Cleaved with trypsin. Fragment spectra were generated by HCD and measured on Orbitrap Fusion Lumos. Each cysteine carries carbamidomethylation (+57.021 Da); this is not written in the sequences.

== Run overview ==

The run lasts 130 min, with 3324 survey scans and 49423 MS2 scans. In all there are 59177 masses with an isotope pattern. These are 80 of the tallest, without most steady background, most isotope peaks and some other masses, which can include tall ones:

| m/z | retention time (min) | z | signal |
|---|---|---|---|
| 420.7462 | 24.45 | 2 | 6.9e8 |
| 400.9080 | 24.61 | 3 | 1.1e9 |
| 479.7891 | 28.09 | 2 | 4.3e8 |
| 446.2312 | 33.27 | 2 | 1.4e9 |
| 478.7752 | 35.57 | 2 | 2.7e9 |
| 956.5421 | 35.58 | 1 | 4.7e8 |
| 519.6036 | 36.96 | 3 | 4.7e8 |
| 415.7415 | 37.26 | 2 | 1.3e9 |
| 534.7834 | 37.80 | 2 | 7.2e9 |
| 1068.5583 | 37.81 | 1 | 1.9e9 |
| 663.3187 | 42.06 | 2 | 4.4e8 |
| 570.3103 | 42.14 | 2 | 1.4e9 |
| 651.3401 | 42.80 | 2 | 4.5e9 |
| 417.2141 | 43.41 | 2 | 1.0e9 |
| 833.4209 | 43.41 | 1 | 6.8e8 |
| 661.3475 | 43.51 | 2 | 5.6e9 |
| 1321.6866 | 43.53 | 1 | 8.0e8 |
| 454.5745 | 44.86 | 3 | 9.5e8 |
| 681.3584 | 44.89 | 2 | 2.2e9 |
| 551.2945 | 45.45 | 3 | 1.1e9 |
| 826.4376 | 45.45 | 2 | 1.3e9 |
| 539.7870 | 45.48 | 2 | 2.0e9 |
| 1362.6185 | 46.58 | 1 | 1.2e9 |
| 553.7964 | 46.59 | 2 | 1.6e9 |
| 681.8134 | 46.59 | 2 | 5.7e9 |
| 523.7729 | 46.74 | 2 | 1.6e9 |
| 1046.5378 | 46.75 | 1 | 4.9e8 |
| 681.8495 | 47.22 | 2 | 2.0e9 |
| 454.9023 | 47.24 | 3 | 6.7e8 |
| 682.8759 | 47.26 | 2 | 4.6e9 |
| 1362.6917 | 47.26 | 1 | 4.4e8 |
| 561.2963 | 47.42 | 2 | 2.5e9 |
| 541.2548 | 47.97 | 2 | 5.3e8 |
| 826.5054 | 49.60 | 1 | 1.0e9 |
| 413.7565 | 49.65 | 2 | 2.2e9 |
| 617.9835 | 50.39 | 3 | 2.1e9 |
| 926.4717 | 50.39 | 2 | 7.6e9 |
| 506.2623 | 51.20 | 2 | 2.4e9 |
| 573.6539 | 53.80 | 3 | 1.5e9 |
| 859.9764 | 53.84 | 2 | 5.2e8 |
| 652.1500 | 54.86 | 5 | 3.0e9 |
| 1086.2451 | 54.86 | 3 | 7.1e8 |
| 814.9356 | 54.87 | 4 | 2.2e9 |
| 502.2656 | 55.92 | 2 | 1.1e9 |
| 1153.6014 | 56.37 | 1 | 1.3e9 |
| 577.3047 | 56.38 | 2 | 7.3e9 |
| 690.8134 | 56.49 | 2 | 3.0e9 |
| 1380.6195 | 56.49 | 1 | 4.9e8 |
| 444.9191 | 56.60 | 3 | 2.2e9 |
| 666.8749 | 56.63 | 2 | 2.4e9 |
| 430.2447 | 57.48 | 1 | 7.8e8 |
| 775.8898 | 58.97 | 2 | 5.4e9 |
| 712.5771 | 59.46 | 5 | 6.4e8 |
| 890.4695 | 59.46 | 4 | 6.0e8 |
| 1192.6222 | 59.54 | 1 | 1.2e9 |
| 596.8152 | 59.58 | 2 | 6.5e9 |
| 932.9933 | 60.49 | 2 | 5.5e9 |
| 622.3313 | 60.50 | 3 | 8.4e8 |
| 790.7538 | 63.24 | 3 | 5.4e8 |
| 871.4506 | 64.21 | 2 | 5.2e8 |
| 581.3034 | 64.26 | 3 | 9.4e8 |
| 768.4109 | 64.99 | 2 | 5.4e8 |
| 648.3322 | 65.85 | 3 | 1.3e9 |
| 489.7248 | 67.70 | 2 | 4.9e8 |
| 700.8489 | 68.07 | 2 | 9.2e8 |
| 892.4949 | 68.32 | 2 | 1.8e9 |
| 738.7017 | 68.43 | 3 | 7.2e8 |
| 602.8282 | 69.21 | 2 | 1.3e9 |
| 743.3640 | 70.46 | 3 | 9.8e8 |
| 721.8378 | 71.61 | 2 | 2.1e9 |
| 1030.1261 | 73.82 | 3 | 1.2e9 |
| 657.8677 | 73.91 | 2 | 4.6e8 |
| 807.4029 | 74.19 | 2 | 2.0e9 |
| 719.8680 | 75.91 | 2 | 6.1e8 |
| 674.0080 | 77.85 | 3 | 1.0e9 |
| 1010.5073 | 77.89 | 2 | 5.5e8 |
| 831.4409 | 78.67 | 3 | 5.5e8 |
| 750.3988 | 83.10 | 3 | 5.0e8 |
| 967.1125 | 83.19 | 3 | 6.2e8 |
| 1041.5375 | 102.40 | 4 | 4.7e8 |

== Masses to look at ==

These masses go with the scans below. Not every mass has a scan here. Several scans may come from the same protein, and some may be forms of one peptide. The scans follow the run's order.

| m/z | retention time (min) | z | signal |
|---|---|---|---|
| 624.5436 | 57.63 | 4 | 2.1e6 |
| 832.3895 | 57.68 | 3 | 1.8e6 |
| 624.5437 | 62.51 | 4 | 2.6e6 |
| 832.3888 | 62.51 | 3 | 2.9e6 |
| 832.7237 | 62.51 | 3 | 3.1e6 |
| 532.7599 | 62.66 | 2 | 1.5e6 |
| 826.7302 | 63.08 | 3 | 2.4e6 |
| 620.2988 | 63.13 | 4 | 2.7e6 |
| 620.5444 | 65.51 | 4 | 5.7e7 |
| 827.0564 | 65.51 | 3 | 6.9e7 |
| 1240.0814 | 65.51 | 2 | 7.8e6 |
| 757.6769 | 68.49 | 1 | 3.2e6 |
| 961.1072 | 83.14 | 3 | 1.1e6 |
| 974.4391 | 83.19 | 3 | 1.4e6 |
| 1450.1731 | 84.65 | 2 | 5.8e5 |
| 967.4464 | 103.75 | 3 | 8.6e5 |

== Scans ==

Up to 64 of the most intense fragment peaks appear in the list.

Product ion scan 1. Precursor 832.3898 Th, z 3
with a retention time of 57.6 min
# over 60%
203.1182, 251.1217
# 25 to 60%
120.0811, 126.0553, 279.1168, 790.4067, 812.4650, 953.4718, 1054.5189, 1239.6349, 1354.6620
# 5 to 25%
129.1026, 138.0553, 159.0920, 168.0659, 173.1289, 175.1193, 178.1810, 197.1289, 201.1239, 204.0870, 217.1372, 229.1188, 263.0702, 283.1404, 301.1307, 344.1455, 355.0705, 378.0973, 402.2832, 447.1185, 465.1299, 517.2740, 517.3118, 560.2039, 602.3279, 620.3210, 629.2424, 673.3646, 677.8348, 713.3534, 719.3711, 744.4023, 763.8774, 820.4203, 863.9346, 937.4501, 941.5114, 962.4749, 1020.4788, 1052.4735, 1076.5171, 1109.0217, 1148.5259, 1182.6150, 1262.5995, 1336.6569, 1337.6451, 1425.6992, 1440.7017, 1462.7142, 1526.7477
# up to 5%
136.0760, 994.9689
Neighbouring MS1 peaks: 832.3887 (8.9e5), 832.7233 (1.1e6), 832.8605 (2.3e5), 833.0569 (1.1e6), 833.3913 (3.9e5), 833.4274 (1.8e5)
Matches: {"FMLDDM[+15.9949]SITAN[+0.9840]GKTYASDDVKR": "99%"}
Peak assignments: 120.0811 immonium F, 136.0760 immonium Y, 173.1289 internal-SI-CO, 175.1193 y1, 201.1239 internal-SI, 229.1188 internal-LD, 251.1217 a2, 263.0702 internal-DM[+15.9949], 279.1168 b2, 344.1455 internal-LDD, 378.0973 internal-DDM[+15.9949], 402.2832 y3, 465.1299 internal-DDM[+15.9949]S, 517.3118 y4, 620.3210 y11^2+, 677.8348 y12^2+, 713.3534 y13^2+, 719.3711 y6, 763.8774 y14^2+, 790.4067 y7, 820.4203 y15^2+, 863.9346 y16^2+, 937.4501 y17^2+, 953.4718 y8, 994.9689 y18^2+, 1020.4788 y19-CH4SO^2+, 1052.4735 y19^2+, 1054.5189 y9, 1109.0217 y20^2+, 1182.6150 y10, 1239.6349 y11, 1336.6569 y12-H2O, 1337.6451 y12-NH3, 1354.6620 y12, 1425.6992 y13, 1526.7477 y14

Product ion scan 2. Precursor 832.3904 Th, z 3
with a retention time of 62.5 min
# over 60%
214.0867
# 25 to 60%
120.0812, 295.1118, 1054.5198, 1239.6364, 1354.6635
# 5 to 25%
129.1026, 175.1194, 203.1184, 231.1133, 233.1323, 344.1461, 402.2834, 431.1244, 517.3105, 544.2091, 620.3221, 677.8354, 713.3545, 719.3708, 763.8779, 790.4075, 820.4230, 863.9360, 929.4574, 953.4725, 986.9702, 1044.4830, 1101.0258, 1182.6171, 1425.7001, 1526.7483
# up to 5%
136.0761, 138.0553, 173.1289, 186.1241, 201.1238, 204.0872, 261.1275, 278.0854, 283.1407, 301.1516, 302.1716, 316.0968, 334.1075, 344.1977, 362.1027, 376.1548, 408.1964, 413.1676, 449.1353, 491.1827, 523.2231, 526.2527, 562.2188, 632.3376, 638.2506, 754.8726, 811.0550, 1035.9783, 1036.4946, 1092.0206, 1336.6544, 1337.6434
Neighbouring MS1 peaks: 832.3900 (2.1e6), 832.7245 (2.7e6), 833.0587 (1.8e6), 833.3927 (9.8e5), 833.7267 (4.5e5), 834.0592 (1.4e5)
Same precursor as scan 1, but 5 min later. A modification may sit on another residue here, which would move the fragments between the two sites. The peaks in common include that scan's y12, y12^2+, y13, y13^2+, y14, y14^2+, y15^2+ and y16^2+.
Matches: {"FM[+15.9949]LDDMSITAN[+0.9840]GKTYASDDVKR": "99%"}
Peak assignments: 120.0812 immonium F, 136.0761 immonium Y, 173.1289 internal-SI-CO, 175.1194 y1, 186.1241 internal-GK, 201.1238 internal-SI, 231.1133 b2-CH4SO, 233.1323 internal-M[+15.9949]L-CO, 261.1275 internal-M[+15.9949]L, 295.1118 b2, 301.1516 internal-N[+0.9840]GK, 302.1716 internal-SIT, 316.0968 internal-DMS-H2O, 334.1075 internal-DMS, 344.1461 internal-LDD, 344.1977 b3-CH4SO, 362.1027 internal-DDM, 376.1548 internal-M[+15.9949]LD, 402.2834 y3, 408.1964 b3, 449.1353 internal-DDMS, 491.1827 internal-M[+15.9949]LDD, 517.3105 y4, 523.2231 b4, 620.3221 y11^2+, 632.3376 y5, 638.2506 b5, 677.8354 y12^2+, 713.3545 y13^2+, 719.3708 y6, 754.8726 y14-H2O^2+, 763.8779 y14^2+, 790.4075 y7, 811.0550 prec-CH4SO^3+, 820.4230 y15^2+, 863.9360 y16^2+, 929.4574 y17^2+, 953.4725 y8, 986.9702 y18^2+, 1035.9783 y19-NH3^2+, 1044.4830 y19^2+, 1054.5198 y9, 1092.0206 y20-H2O^2+, 1101.0258 y20^2+, 1182.6171 y10, 1239.6364 y11, 1336.6544 y12-H2O, 1337.6434 y12-NH3, 1354.6635 y12, 1425.7001 y13, 1526.7483 y14

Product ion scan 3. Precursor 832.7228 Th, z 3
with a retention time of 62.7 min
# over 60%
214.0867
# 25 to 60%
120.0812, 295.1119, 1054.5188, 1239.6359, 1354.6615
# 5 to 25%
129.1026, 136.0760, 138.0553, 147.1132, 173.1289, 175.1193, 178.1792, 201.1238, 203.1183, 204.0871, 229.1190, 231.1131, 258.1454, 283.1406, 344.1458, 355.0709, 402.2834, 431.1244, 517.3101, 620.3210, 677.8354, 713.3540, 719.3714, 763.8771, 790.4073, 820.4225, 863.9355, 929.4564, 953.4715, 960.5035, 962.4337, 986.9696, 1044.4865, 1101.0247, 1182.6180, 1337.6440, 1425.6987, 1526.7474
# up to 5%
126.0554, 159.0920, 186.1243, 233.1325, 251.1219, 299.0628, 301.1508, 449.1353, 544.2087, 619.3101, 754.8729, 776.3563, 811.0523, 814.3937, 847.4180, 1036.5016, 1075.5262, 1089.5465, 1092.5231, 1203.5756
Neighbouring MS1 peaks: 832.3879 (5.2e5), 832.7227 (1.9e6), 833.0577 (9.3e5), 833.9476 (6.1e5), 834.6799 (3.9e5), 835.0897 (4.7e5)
Matches: {"FM[+15.9949]LDDMSITAN[+0.9840]GKTYASDDVKR selected as M+1": "90%"}
Peak assignments: 120.0812 immonium F, 136.0760 immonium Y, 173.1289 internal-SI-CO, 175.1193 y1, 186.1243 internal-GK, 201.1238 internal-SI, 229.1190 internal-LD, 231.1131 b2-CH4SO, 295.1119 b2, 301.1508 internal-N[+0.9840]GK, 344.1458 internal-LDD, 402.2834 y3, 449.1353 internal-DDMS, 517.3101 y4, 620.3210 y11^2+, 677.8354 y12^2+, 713.3540 y13^2+, 719.3714 y6, 754.8729 y14-H2O^2+, 763.8771 y14^2+, 790.4073 y7, 811.0523 prec-CH4SO^3+, 820.4225 y15^2+, 863.9355 y16^2+, 929.4564 y17^2+, 953.4715 y8, 986.9696 y18^2+, 1036.5016 y9-H2O, 1044.4865 y19^2+, 1054.5188 y9, 1101.0247 y20^2+, 1182.6180 y10, 1239.6359 y11, 1337.6440 y12-NH3, 1354.6615 y12, 1425.6987 y13, 1526.7474 y14

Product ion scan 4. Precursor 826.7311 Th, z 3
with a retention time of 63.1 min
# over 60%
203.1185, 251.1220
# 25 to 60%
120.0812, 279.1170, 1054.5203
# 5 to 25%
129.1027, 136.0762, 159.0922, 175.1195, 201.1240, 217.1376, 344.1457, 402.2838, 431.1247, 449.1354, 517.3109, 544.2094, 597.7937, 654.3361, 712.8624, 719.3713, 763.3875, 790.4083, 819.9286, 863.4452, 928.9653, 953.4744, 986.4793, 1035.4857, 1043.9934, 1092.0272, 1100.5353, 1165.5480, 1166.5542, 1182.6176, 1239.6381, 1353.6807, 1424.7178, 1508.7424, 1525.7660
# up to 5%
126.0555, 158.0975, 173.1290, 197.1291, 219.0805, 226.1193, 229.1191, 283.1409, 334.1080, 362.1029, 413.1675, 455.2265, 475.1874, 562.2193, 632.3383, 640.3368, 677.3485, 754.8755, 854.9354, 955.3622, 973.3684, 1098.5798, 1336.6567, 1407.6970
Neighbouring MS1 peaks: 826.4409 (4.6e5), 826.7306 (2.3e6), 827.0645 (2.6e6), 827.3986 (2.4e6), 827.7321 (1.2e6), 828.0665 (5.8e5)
Relative to scan 1, the neutral mass is about 16.98 Da lighter. Shared peaks include that scan's y3, y4, y6, y7, y8, y9, y10 and y11. Shifted by that mass, divided by the ion's charge: scan 1's y17^2+ to 928.9653, y18^2+ to 986.4793, y19^2+ to 1043.9934, y20^2+ to 1100.5353.
Matches: {"FMLDDMSITANGKTYASDDVKR": "99%"}
Peak assignments: 120.0812 immonium F, 136.0762 immonium Y, 173.1290 internal-SI-CO, 175.1195 y1, 201.1240 internal-SI, 219.0805 internal-MS, 229.1191 internal-LD, 251.1220 a2, 279.1170 b2, 334.1080 internal-DMS, 344.1457 internal-LDD, 362.1029 internal-DDM, 402.2838 y3, 449.1354 internal-DDMS, 475.1874 internal-MLDD, 517.3109 y4, 632.3383 y5, 677.3485 y12^2+, 712.8624 y13^2+, 719.3713 y6, 754.8755 y14-NH3^2+, 763.3875 y14^2+, 790.4083 y7, 819.9286 y15^2+, 854.9354 y16-NH3^2+, 863.4452 y16^2+, 928.9653 y17^2+, 953.4744 y8, 986.4793 y18^2+, 1035.4857 y19-NH3^2+, 1043.9934 y19^2+, 1054.5203 y9, 1092.0272 y20-NH3^2+, 1100.5353 y20^2+, 1182.6176 y10, 1239.6381 y11, 1336.6567 y12-NH3, 1353.6807 y12, 1407.6970 y13-NH3, 1424.7178 y13, 1508.7424 y14-NH3, 1525.7660 y14

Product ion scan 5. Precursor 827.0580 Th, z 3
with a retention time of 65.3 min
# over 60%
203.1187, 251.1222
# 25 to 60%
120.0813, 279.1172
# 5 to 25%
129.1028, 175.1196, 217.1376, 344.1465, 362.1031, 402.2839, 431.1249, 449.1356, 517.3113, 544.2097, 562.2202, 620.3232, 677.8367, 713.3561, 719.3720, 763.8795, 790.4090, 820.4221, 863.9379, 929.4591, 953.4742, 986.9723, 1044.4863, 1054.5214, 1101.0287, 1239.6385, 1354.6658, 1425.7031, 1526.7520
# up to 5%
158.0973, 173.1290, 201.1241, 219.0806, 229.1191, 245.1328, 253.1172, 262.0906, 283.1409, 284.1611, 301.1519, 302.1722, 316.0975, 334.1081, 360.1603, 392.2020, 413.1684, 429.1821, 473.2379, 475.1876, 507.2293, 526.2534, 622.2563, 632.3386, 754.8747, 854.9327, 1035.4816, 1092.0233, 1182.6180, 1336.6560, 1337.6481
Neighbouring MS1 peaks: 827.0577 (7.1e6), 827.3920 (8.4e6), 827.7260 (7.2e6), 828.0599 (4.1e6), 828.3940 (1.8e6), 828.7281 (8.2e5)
Compared with scan 4, this peptide measures about 0.98 Da heavier. Recurring here: scan 4's y4, y5, y6, y7, y8, y9, y10 and y11. Moved by the same mass, divided by the ion's charge: that scan's y12 to 1354.6658, y12^2+ to 677.8367, y13 to 1425.7031, y13^2+ to 713.3561, y14 to 1526.7520.
Matches: {"FMLDDMSITAN[+0.9840]GKTYASDDVKR": "99%"}
Peak assignments: 120.0813 immonium F, 173.1290 internal-SI-CO, 175.1196 y1, 201.1241 internal-SI, 217.1376 internal-ML-CO, 219.0806 internal-MS, 229.1191 internal-LD, 245.1328 internal-ML, 251.1222 a2, 279.1172 b2, 284.1611 internal-SIT-H2O, 301.1519 internal-N[+0.9840]GK, 302.1722 internal-SIT, 316.0975 internal-DMS-H2O, 334.1081 internal-DMS, 344.1465 internal-LDD, 360.1603 internal-MLD, 362.1031 internal-DDM, 392.2020 b3, 402.2839 y3, 449.1356 internal-DDMS, 475.1876 internal-MLDD, 507.2293 b4, 517.3113 y4, 620.3232 y11^2+, 622.2563 b5, 632.3386 y5, 677.8367 y12^2+, 713.3561 y13^2+, 719.3720 y6, 754.8747 y14-H2O^2+, 763.8795 y14^2+, 790.4090 y7, 820.4221 y15^2+, 854.9327 y16-H2O^2+, 863.9379 y16^2+, 929.4591 y17^2+, 953.4742 y8, 986.9723 y18^2+, 1035.4816 y19-H2O^2+, 1044.4863 y19^2+, 1054.5214 y9, 1092.0233 y20-H2O^2+, 1101.0287 y20^2+, 1182.6180 y10, 1239.6385 y11, 1336.6560 y12-H2O, 1337.6481 y12-NH3, 1354.6658 y12, 1425.7031 y13, 1526.7520 y14

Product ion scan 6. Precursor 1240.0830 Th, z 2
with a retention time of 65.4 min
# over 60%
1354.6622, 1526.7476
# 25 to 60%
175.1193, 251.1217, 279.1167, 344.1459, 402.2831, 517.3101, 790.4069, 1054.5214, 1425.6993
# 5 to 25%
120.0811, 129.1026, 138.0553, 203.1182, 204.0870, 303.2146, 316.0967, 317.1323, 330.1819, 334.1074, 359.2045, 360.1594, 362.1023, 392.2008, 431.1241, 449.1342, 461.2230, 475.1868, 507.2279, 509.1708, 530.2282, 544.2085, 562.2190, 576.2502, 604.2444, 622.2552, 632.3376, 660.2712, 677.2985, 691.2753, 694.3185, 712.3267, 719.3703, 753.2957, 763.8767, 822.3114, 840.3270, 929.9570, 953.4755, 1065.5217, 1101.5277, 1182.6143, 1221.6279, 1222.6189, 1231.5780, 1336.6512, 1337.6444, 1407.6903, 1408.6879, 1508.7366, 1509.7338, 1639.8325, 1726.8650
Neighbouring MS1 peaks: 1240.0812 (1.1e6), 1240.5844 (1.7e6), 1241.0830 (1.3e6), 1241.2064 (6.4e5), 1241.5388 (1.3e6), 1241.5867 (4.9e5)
Same neutral mass as scan 5, at another charge and at about the same time. The peaks in common include that scan's y7, y8, y9, y10, y12, y13, y14 and y14^2+.
Matches: {"FMLDDMSITAN[+0.9840]GKTYASDDVKR": "85%"}
Peak assignments: 120.0811 immonium F, 175.1193 y1, 251.1217 a2, 279.1167 b2, 303.2146 y2, 316.0967 internal-DMS-H2O, 334.1074 internal-DMS, 344.1459 internal-LDD, 360.1594 internal-MLD, 362.1023 internal-DDM, 392.2008 b3, 402.2831 y3, 449.1342 internal-DDMS, 475.1868 internal-MLDD, 507.2279 b4, 517.3101 y4, 604.2444 b5-H2O, 622.2552 b5, 632.3376 y5, 719.3703 y6, 753.2957 b6, 763.8767 y14^2+, 790.4069 y7, 822.3114 b7-H2O, 840.3270 b7, 953.4755 y8, 1054.5214 y9, 1182.6143 y10, 1221.6279 y11-H2O, 1222.6189 y11-NH3, 1231.5780 prec-NH3^2+, 1336.6512 y12-H2O, 1337.6444 y12-NH3, 1354.6622 y12, 1407.6903 y13-H2O, 1408.6879 y13-H2O M+1, 1425.6993 y13, 1508.7366 y14-H2O, 1509.7338 y14-NH3, 1526.7476 y14, 1639.8325 y15, 1726.8650 y16

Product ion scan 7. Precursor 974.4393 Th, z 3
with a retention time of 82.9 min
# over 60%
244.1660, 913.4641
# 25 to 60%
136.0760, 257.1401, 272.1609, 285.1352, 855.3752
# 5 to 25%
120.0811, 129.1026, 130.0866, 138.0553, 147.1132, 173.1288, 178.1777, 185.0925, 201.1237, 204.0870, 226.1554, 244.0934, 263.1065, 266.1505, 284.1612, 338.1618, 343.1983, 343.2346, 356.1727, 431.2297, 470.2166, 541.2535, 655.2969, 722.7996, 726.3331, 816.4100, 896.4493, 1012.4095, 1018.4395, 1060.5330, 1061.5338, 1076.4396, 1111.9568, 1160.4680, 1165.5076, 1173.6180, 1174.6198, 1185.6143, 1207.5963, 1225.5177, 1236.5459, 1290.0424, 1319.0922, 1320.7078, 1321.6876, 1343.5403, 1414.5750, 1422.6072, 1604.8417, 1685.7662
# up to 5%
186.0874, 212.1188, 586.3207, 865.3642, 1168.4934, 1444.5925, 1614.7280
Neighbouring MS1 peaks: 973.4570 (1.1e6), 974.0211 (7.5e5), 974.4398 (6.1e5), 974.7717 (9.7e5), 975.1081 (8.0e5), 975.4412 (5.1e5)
Matches: {"HFANANAEYFAADYESAEQALNEVPK, carrying a sodium ion in place of a proton (+21.982 Da) at an undetermined site": "90%"}
Peak assignments: 120.0811 immonium F, 129.1026 y1-H2O, 130.0866 y1-NH3, 136.0760 immonium Y, 147.1132 y1, 186.0874 internal-AN, 226.1554 y2-H2O, 244.0934 internal-NE, 244.1660 y2, 257.1401 a2, 285.1352 b2, 338.1618 b3-H2O, 343.2346 y3, 356.1727 b3, 470.2166 b4, 541.2535 b5, 586.3207 y5, 655.2969 b6, 722.7996 b13^2+, 726.3331 b7, 855.3752 b8, 1012.4095 b18^2+, 1018.4395 b9, 1076.4396 b19^2+, 1111.9568 b20^2+, 1165.5076 b10, 1168.4934 b21^2+, 1185.6143 y11, 1225.5177 b22^2+, 1236.5459 b11, 1290.0424 b23^2+, 1319.0922 y24^2+, 1444.5925 b13, 1614.7280 y14, 1685.7662 y15

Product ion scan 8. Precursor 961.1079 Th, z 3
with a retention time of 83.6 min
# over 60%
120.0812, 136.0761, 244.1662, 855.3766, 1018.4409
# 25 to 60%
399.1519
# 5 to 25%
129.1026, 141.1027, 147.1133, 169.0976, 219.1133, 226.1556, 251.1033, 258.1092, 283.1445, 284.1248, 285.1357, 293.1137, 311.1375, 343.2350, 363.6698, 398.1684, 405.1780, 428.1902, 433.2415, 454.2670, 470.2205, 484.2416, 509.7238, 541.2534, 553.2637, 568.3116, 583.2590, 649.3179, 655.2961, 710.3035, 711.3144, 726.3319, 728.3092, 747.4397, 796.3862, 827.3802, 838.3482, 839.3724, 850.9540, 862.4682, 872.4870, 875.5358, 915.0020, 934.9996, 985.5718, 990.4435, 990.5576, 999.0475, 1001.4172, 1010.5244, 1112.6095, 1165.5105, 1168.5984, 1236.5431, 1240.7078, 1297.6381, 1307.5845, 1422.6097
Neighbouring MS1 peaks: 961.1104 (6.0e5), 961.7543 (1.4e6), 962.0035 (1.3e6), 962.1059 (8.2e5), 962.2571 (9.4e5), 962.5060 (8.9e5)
Compared with scan 7, the neutral mass is about 39.99 Da lighter. Recurring here: scan 7's b7, b8, b9, b10, b11, y1, y2 and y3.
Matches: {"HFANANAEYFAADYESAEQALNE[-18.0106]VPK": "85%"}
Peak assignments: 120.0812 immonium F, 129.1026 y1-H2O, 136.0761 immonium Y, 147.1133 y1, 219.1133 internal-FA, 226.1556 y2-H2O, 244.1662 y2, 258.1092 internal-EQ, 283.1445 internal-YF-CO, 285.1357 b2, 293.1137 internal-EY, 311.1375 internal-YF, 343.2350 y3, 363.6698 b7^2+, 405.1780 internal-FAAD, 428.1902 b8^2+, 454.2670 y4, 470.2205 b4, 509.7238 b9^2+, 541.2534 b5, 568.3116 y5, 583.2590 b10^2+, 655.2961 b6, 726.3319 b7, 827.3802 a8, 838.3482 b8-NH3, 855.3766 b8, 990.4435 a9, 1001.4172 b18^2+, 1018.4409 b9, 1165.5105 b10, 1236.5431 b11, 1307.5845 b12, 1422.6097 b13

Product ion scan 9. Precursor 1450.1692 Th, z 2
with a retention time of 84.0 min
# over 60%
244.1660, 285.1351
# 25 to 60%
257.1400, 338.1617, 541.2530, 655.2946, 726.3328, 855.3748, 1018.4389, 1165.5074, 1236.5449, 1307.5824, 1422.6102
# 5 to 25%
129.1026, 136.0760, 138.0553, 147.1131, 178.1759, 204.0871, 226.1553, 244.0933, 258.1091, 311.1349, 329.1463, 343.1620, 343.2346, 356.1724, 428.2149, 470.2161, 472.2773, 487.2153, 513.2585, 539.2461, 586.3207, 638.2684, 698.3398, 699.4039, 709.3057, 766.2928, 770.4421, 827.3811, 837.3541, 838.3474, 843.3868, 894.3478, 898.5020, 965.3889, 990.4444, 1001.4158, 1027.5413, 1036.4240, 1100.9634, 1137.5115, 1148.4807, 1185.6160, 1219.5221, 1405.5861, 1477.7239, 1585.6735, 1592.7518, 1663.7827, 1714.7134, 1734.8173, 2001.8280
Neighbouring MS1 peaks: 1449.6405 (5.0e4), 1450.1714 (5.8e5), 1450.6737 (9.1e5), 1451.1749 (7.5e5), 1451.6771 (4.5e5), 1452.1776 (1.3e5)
Relative to scan 8, this peptide measures about 18.02 Da heavier. The peaks in common include scan 8's b10, b11, b12, b13, b18^2+, y1, y2 and y3. Moved by the same mass: scan 8's y4 to 472.2773, y5 to 586.3207.
Matches: {"HFANANAEYFAADYESAEQALNEVPK": "99%"}
Peak assignments: 129.1026 y1-H2O, 136.0760 immonium Y, 147.1131 y1, 226.1553 y2-H2O, 244.0933 internal-NE, 244.1660 y2, 257.1400 a2, 258.1091 internal-EQ, 285.1351 b2, 311.1349 internal-AEQ-H2O, 329.1463 internal-AEQ, 338.1617 b3-H2O, 343.1620 internal-NEV, 343.2346 y3, 356.1724 b3, 428.2149 internal-ALNE, 470.2161 b4, 472.2773 y4, 513.2585 a5, 541.2530 b5, 586.3207 y5, 638.2684 b6-NH3, 655.2946 b6, 698.3398 a7, 699.4039 y6, 709.3057 b7-NH3, 726.3328 b7, 770.4421 y7, 827.3811 a8, 838.3474 b8-NH3, 855.3748 b8, 898.5020 y8, 990.4444 a9, 1001.4158 b18^2+, 1018.4389 b9, 1027.5413 y9, 1100.9634 b20^2+, 1137.5115 a10, 1148.4807 b10-NH3, 1165.5074 b10, 1185.6160 y11, 1219.5221 b11-NH3, 1236.5449 b11, 1307.5824 b12, 1405.5861 b13-NH3, 1422.6102 b13, 1477.7239 y13, 1585.6735 b14, 1592.7518 y14, 1663.7827 y15, 1714.7134 b15, 1734.8173 y16, 2001.8280 b18

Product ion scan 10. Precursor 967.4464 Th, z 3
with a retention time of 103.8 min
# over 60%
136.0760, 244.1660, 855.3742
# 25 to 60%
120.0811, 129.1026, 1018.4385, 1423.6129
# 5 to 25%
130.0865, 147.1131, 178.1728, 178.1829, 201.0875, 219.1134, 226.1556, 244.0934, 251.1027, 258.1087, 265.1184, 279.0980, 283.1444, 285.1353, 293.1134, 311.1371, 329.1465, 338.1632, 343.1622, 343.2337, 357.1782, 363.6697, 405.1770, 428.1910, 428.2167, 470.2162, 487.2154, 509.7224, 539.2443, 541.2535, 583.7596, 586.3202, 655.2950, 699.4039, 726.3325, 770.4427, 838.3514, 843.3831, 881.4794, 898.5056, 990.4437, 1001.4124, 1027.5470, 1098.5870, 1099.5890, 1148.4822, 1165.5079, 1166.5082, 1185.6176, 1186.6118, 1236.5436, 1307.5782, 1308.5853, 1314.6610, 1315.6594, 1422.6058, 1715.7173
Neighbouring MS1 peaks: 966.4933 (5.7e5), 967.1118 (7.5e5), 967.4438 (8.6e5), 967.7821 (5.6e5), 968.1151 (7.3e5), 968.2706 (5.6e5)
Matches: {"HFANANAEYFAADYESAEQALNEVPK selected as M+1": "90%"}
Peak assignments: 120.0811 immonium F, 129.1026 y1-H2O, 130.0865 y1-NH3, 136.0760 immonium Y, 147.1131 y1, 201.0875 internal-AE, 219.1134 internal-FA, 226.1556 y2-H2O, 244.0934 internal-NE, 244.1660 y2, 251.1027 internal-DY-CO, 258.1087 internal-EQ, 265.1184 internal-EY-CO, 279.0980 internal-DY, 283.1444 internal-YF-CO, 285.1353 b2, 293.1134 internal-EY, 311.1371 internal-YF, 329.1465 internal-AEQ, 338.1632 b3-H2O, 343.1622 internal-NEV, 343.2337 y3, 357.1782 internal-LNE, 363.6697 b7^2+, 405.1770 internal-FAAD, 428.1910 b8^2+, 428.2167 internal-ALNE, 470.2162 b4, 509.7224 b9^2+, 541.2535 b5, 586.3202 y5, 655.2950 b6, 699.4039 y6, 726.3325 b7, 770.4427 y7, 838.3514 b8-NH3, 855.3742 b8, 881.4794 y8-NH3, 898.5056 y8, 990.4437 a9, 1001.4124 b18^2+, 1018.4385 b9, 1027.5470 y9, 1098.5870 y10, 1099.5890 y10 M+1, 1148.4822 b10-NH3, 1165.5079 b10, 1166.5082 b10 M+1, 1185.6176 y11, 1186.6118 y11 M+1, 1236.5436 b11, 1307.5782 b12, 1308.5853 b12 M+1, 1314.6610 y12, 1315.6594 y12 M+1, 1422.6058 b13, 1423.6129 b13 M+1

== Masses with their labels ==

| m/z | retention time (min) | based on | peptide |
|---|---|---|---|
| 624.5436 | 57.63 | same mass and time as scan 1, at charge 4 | FMLDDM[+15.9949]SITAN[+0.9840]GKTYASDDVKR |
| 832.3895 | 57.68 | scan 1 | FMLDDM[+15.9949]SITAN[+0.9840]GKTYASDDVKR |
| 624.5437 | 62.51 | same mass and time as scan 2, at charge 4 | FM[+15.9949]LDDMSITAN[+0.9840]GKTYASDDVKR |
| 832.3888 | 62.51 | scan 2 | FM[+15.9949]LDDMSITAN[+0.9840]GKTYASDDVKR |
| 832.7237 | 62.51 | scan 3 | FM[+15.9949]LDDMSITAN[+0.9840]GKTYASDDVKR selected as M+1 |
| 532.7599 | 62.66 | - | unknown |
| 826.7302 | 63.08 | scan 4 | FMLDDMSITANGKTYASDDVKR |
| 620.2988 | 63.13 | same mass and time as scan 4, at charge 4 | FMLDDMSITANGKTYASDDVKR |
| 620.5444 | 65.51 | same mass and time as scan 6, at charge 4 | FMLDDMSITAN[+0.9840]GKTYASDDVKR |
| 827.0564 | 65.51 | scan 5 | FMLDDMSITAN[+0.9840]GKTYASDDVKR |
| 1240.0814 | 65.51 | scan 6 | FMLDDMSITAN[+0.9840]GKTYASDDVKR |
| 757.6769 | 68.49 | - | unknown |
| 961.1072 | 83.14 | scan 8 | HFANANAEYFAADYESAEQALNE[-18.0106]VPK |
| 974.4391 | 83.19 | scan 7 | HFANANAEYFAADYESAEQALNEVPK with a sodium ion in place of a proton (+21.982 Da) (unlocalised) |
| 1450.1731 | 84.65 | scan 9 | HFANANAEYFAADYESAEQALNEVPK |
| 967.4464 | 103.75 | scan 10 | HFANANAEYFAADYESAEQALNEVPK selected as M+1 |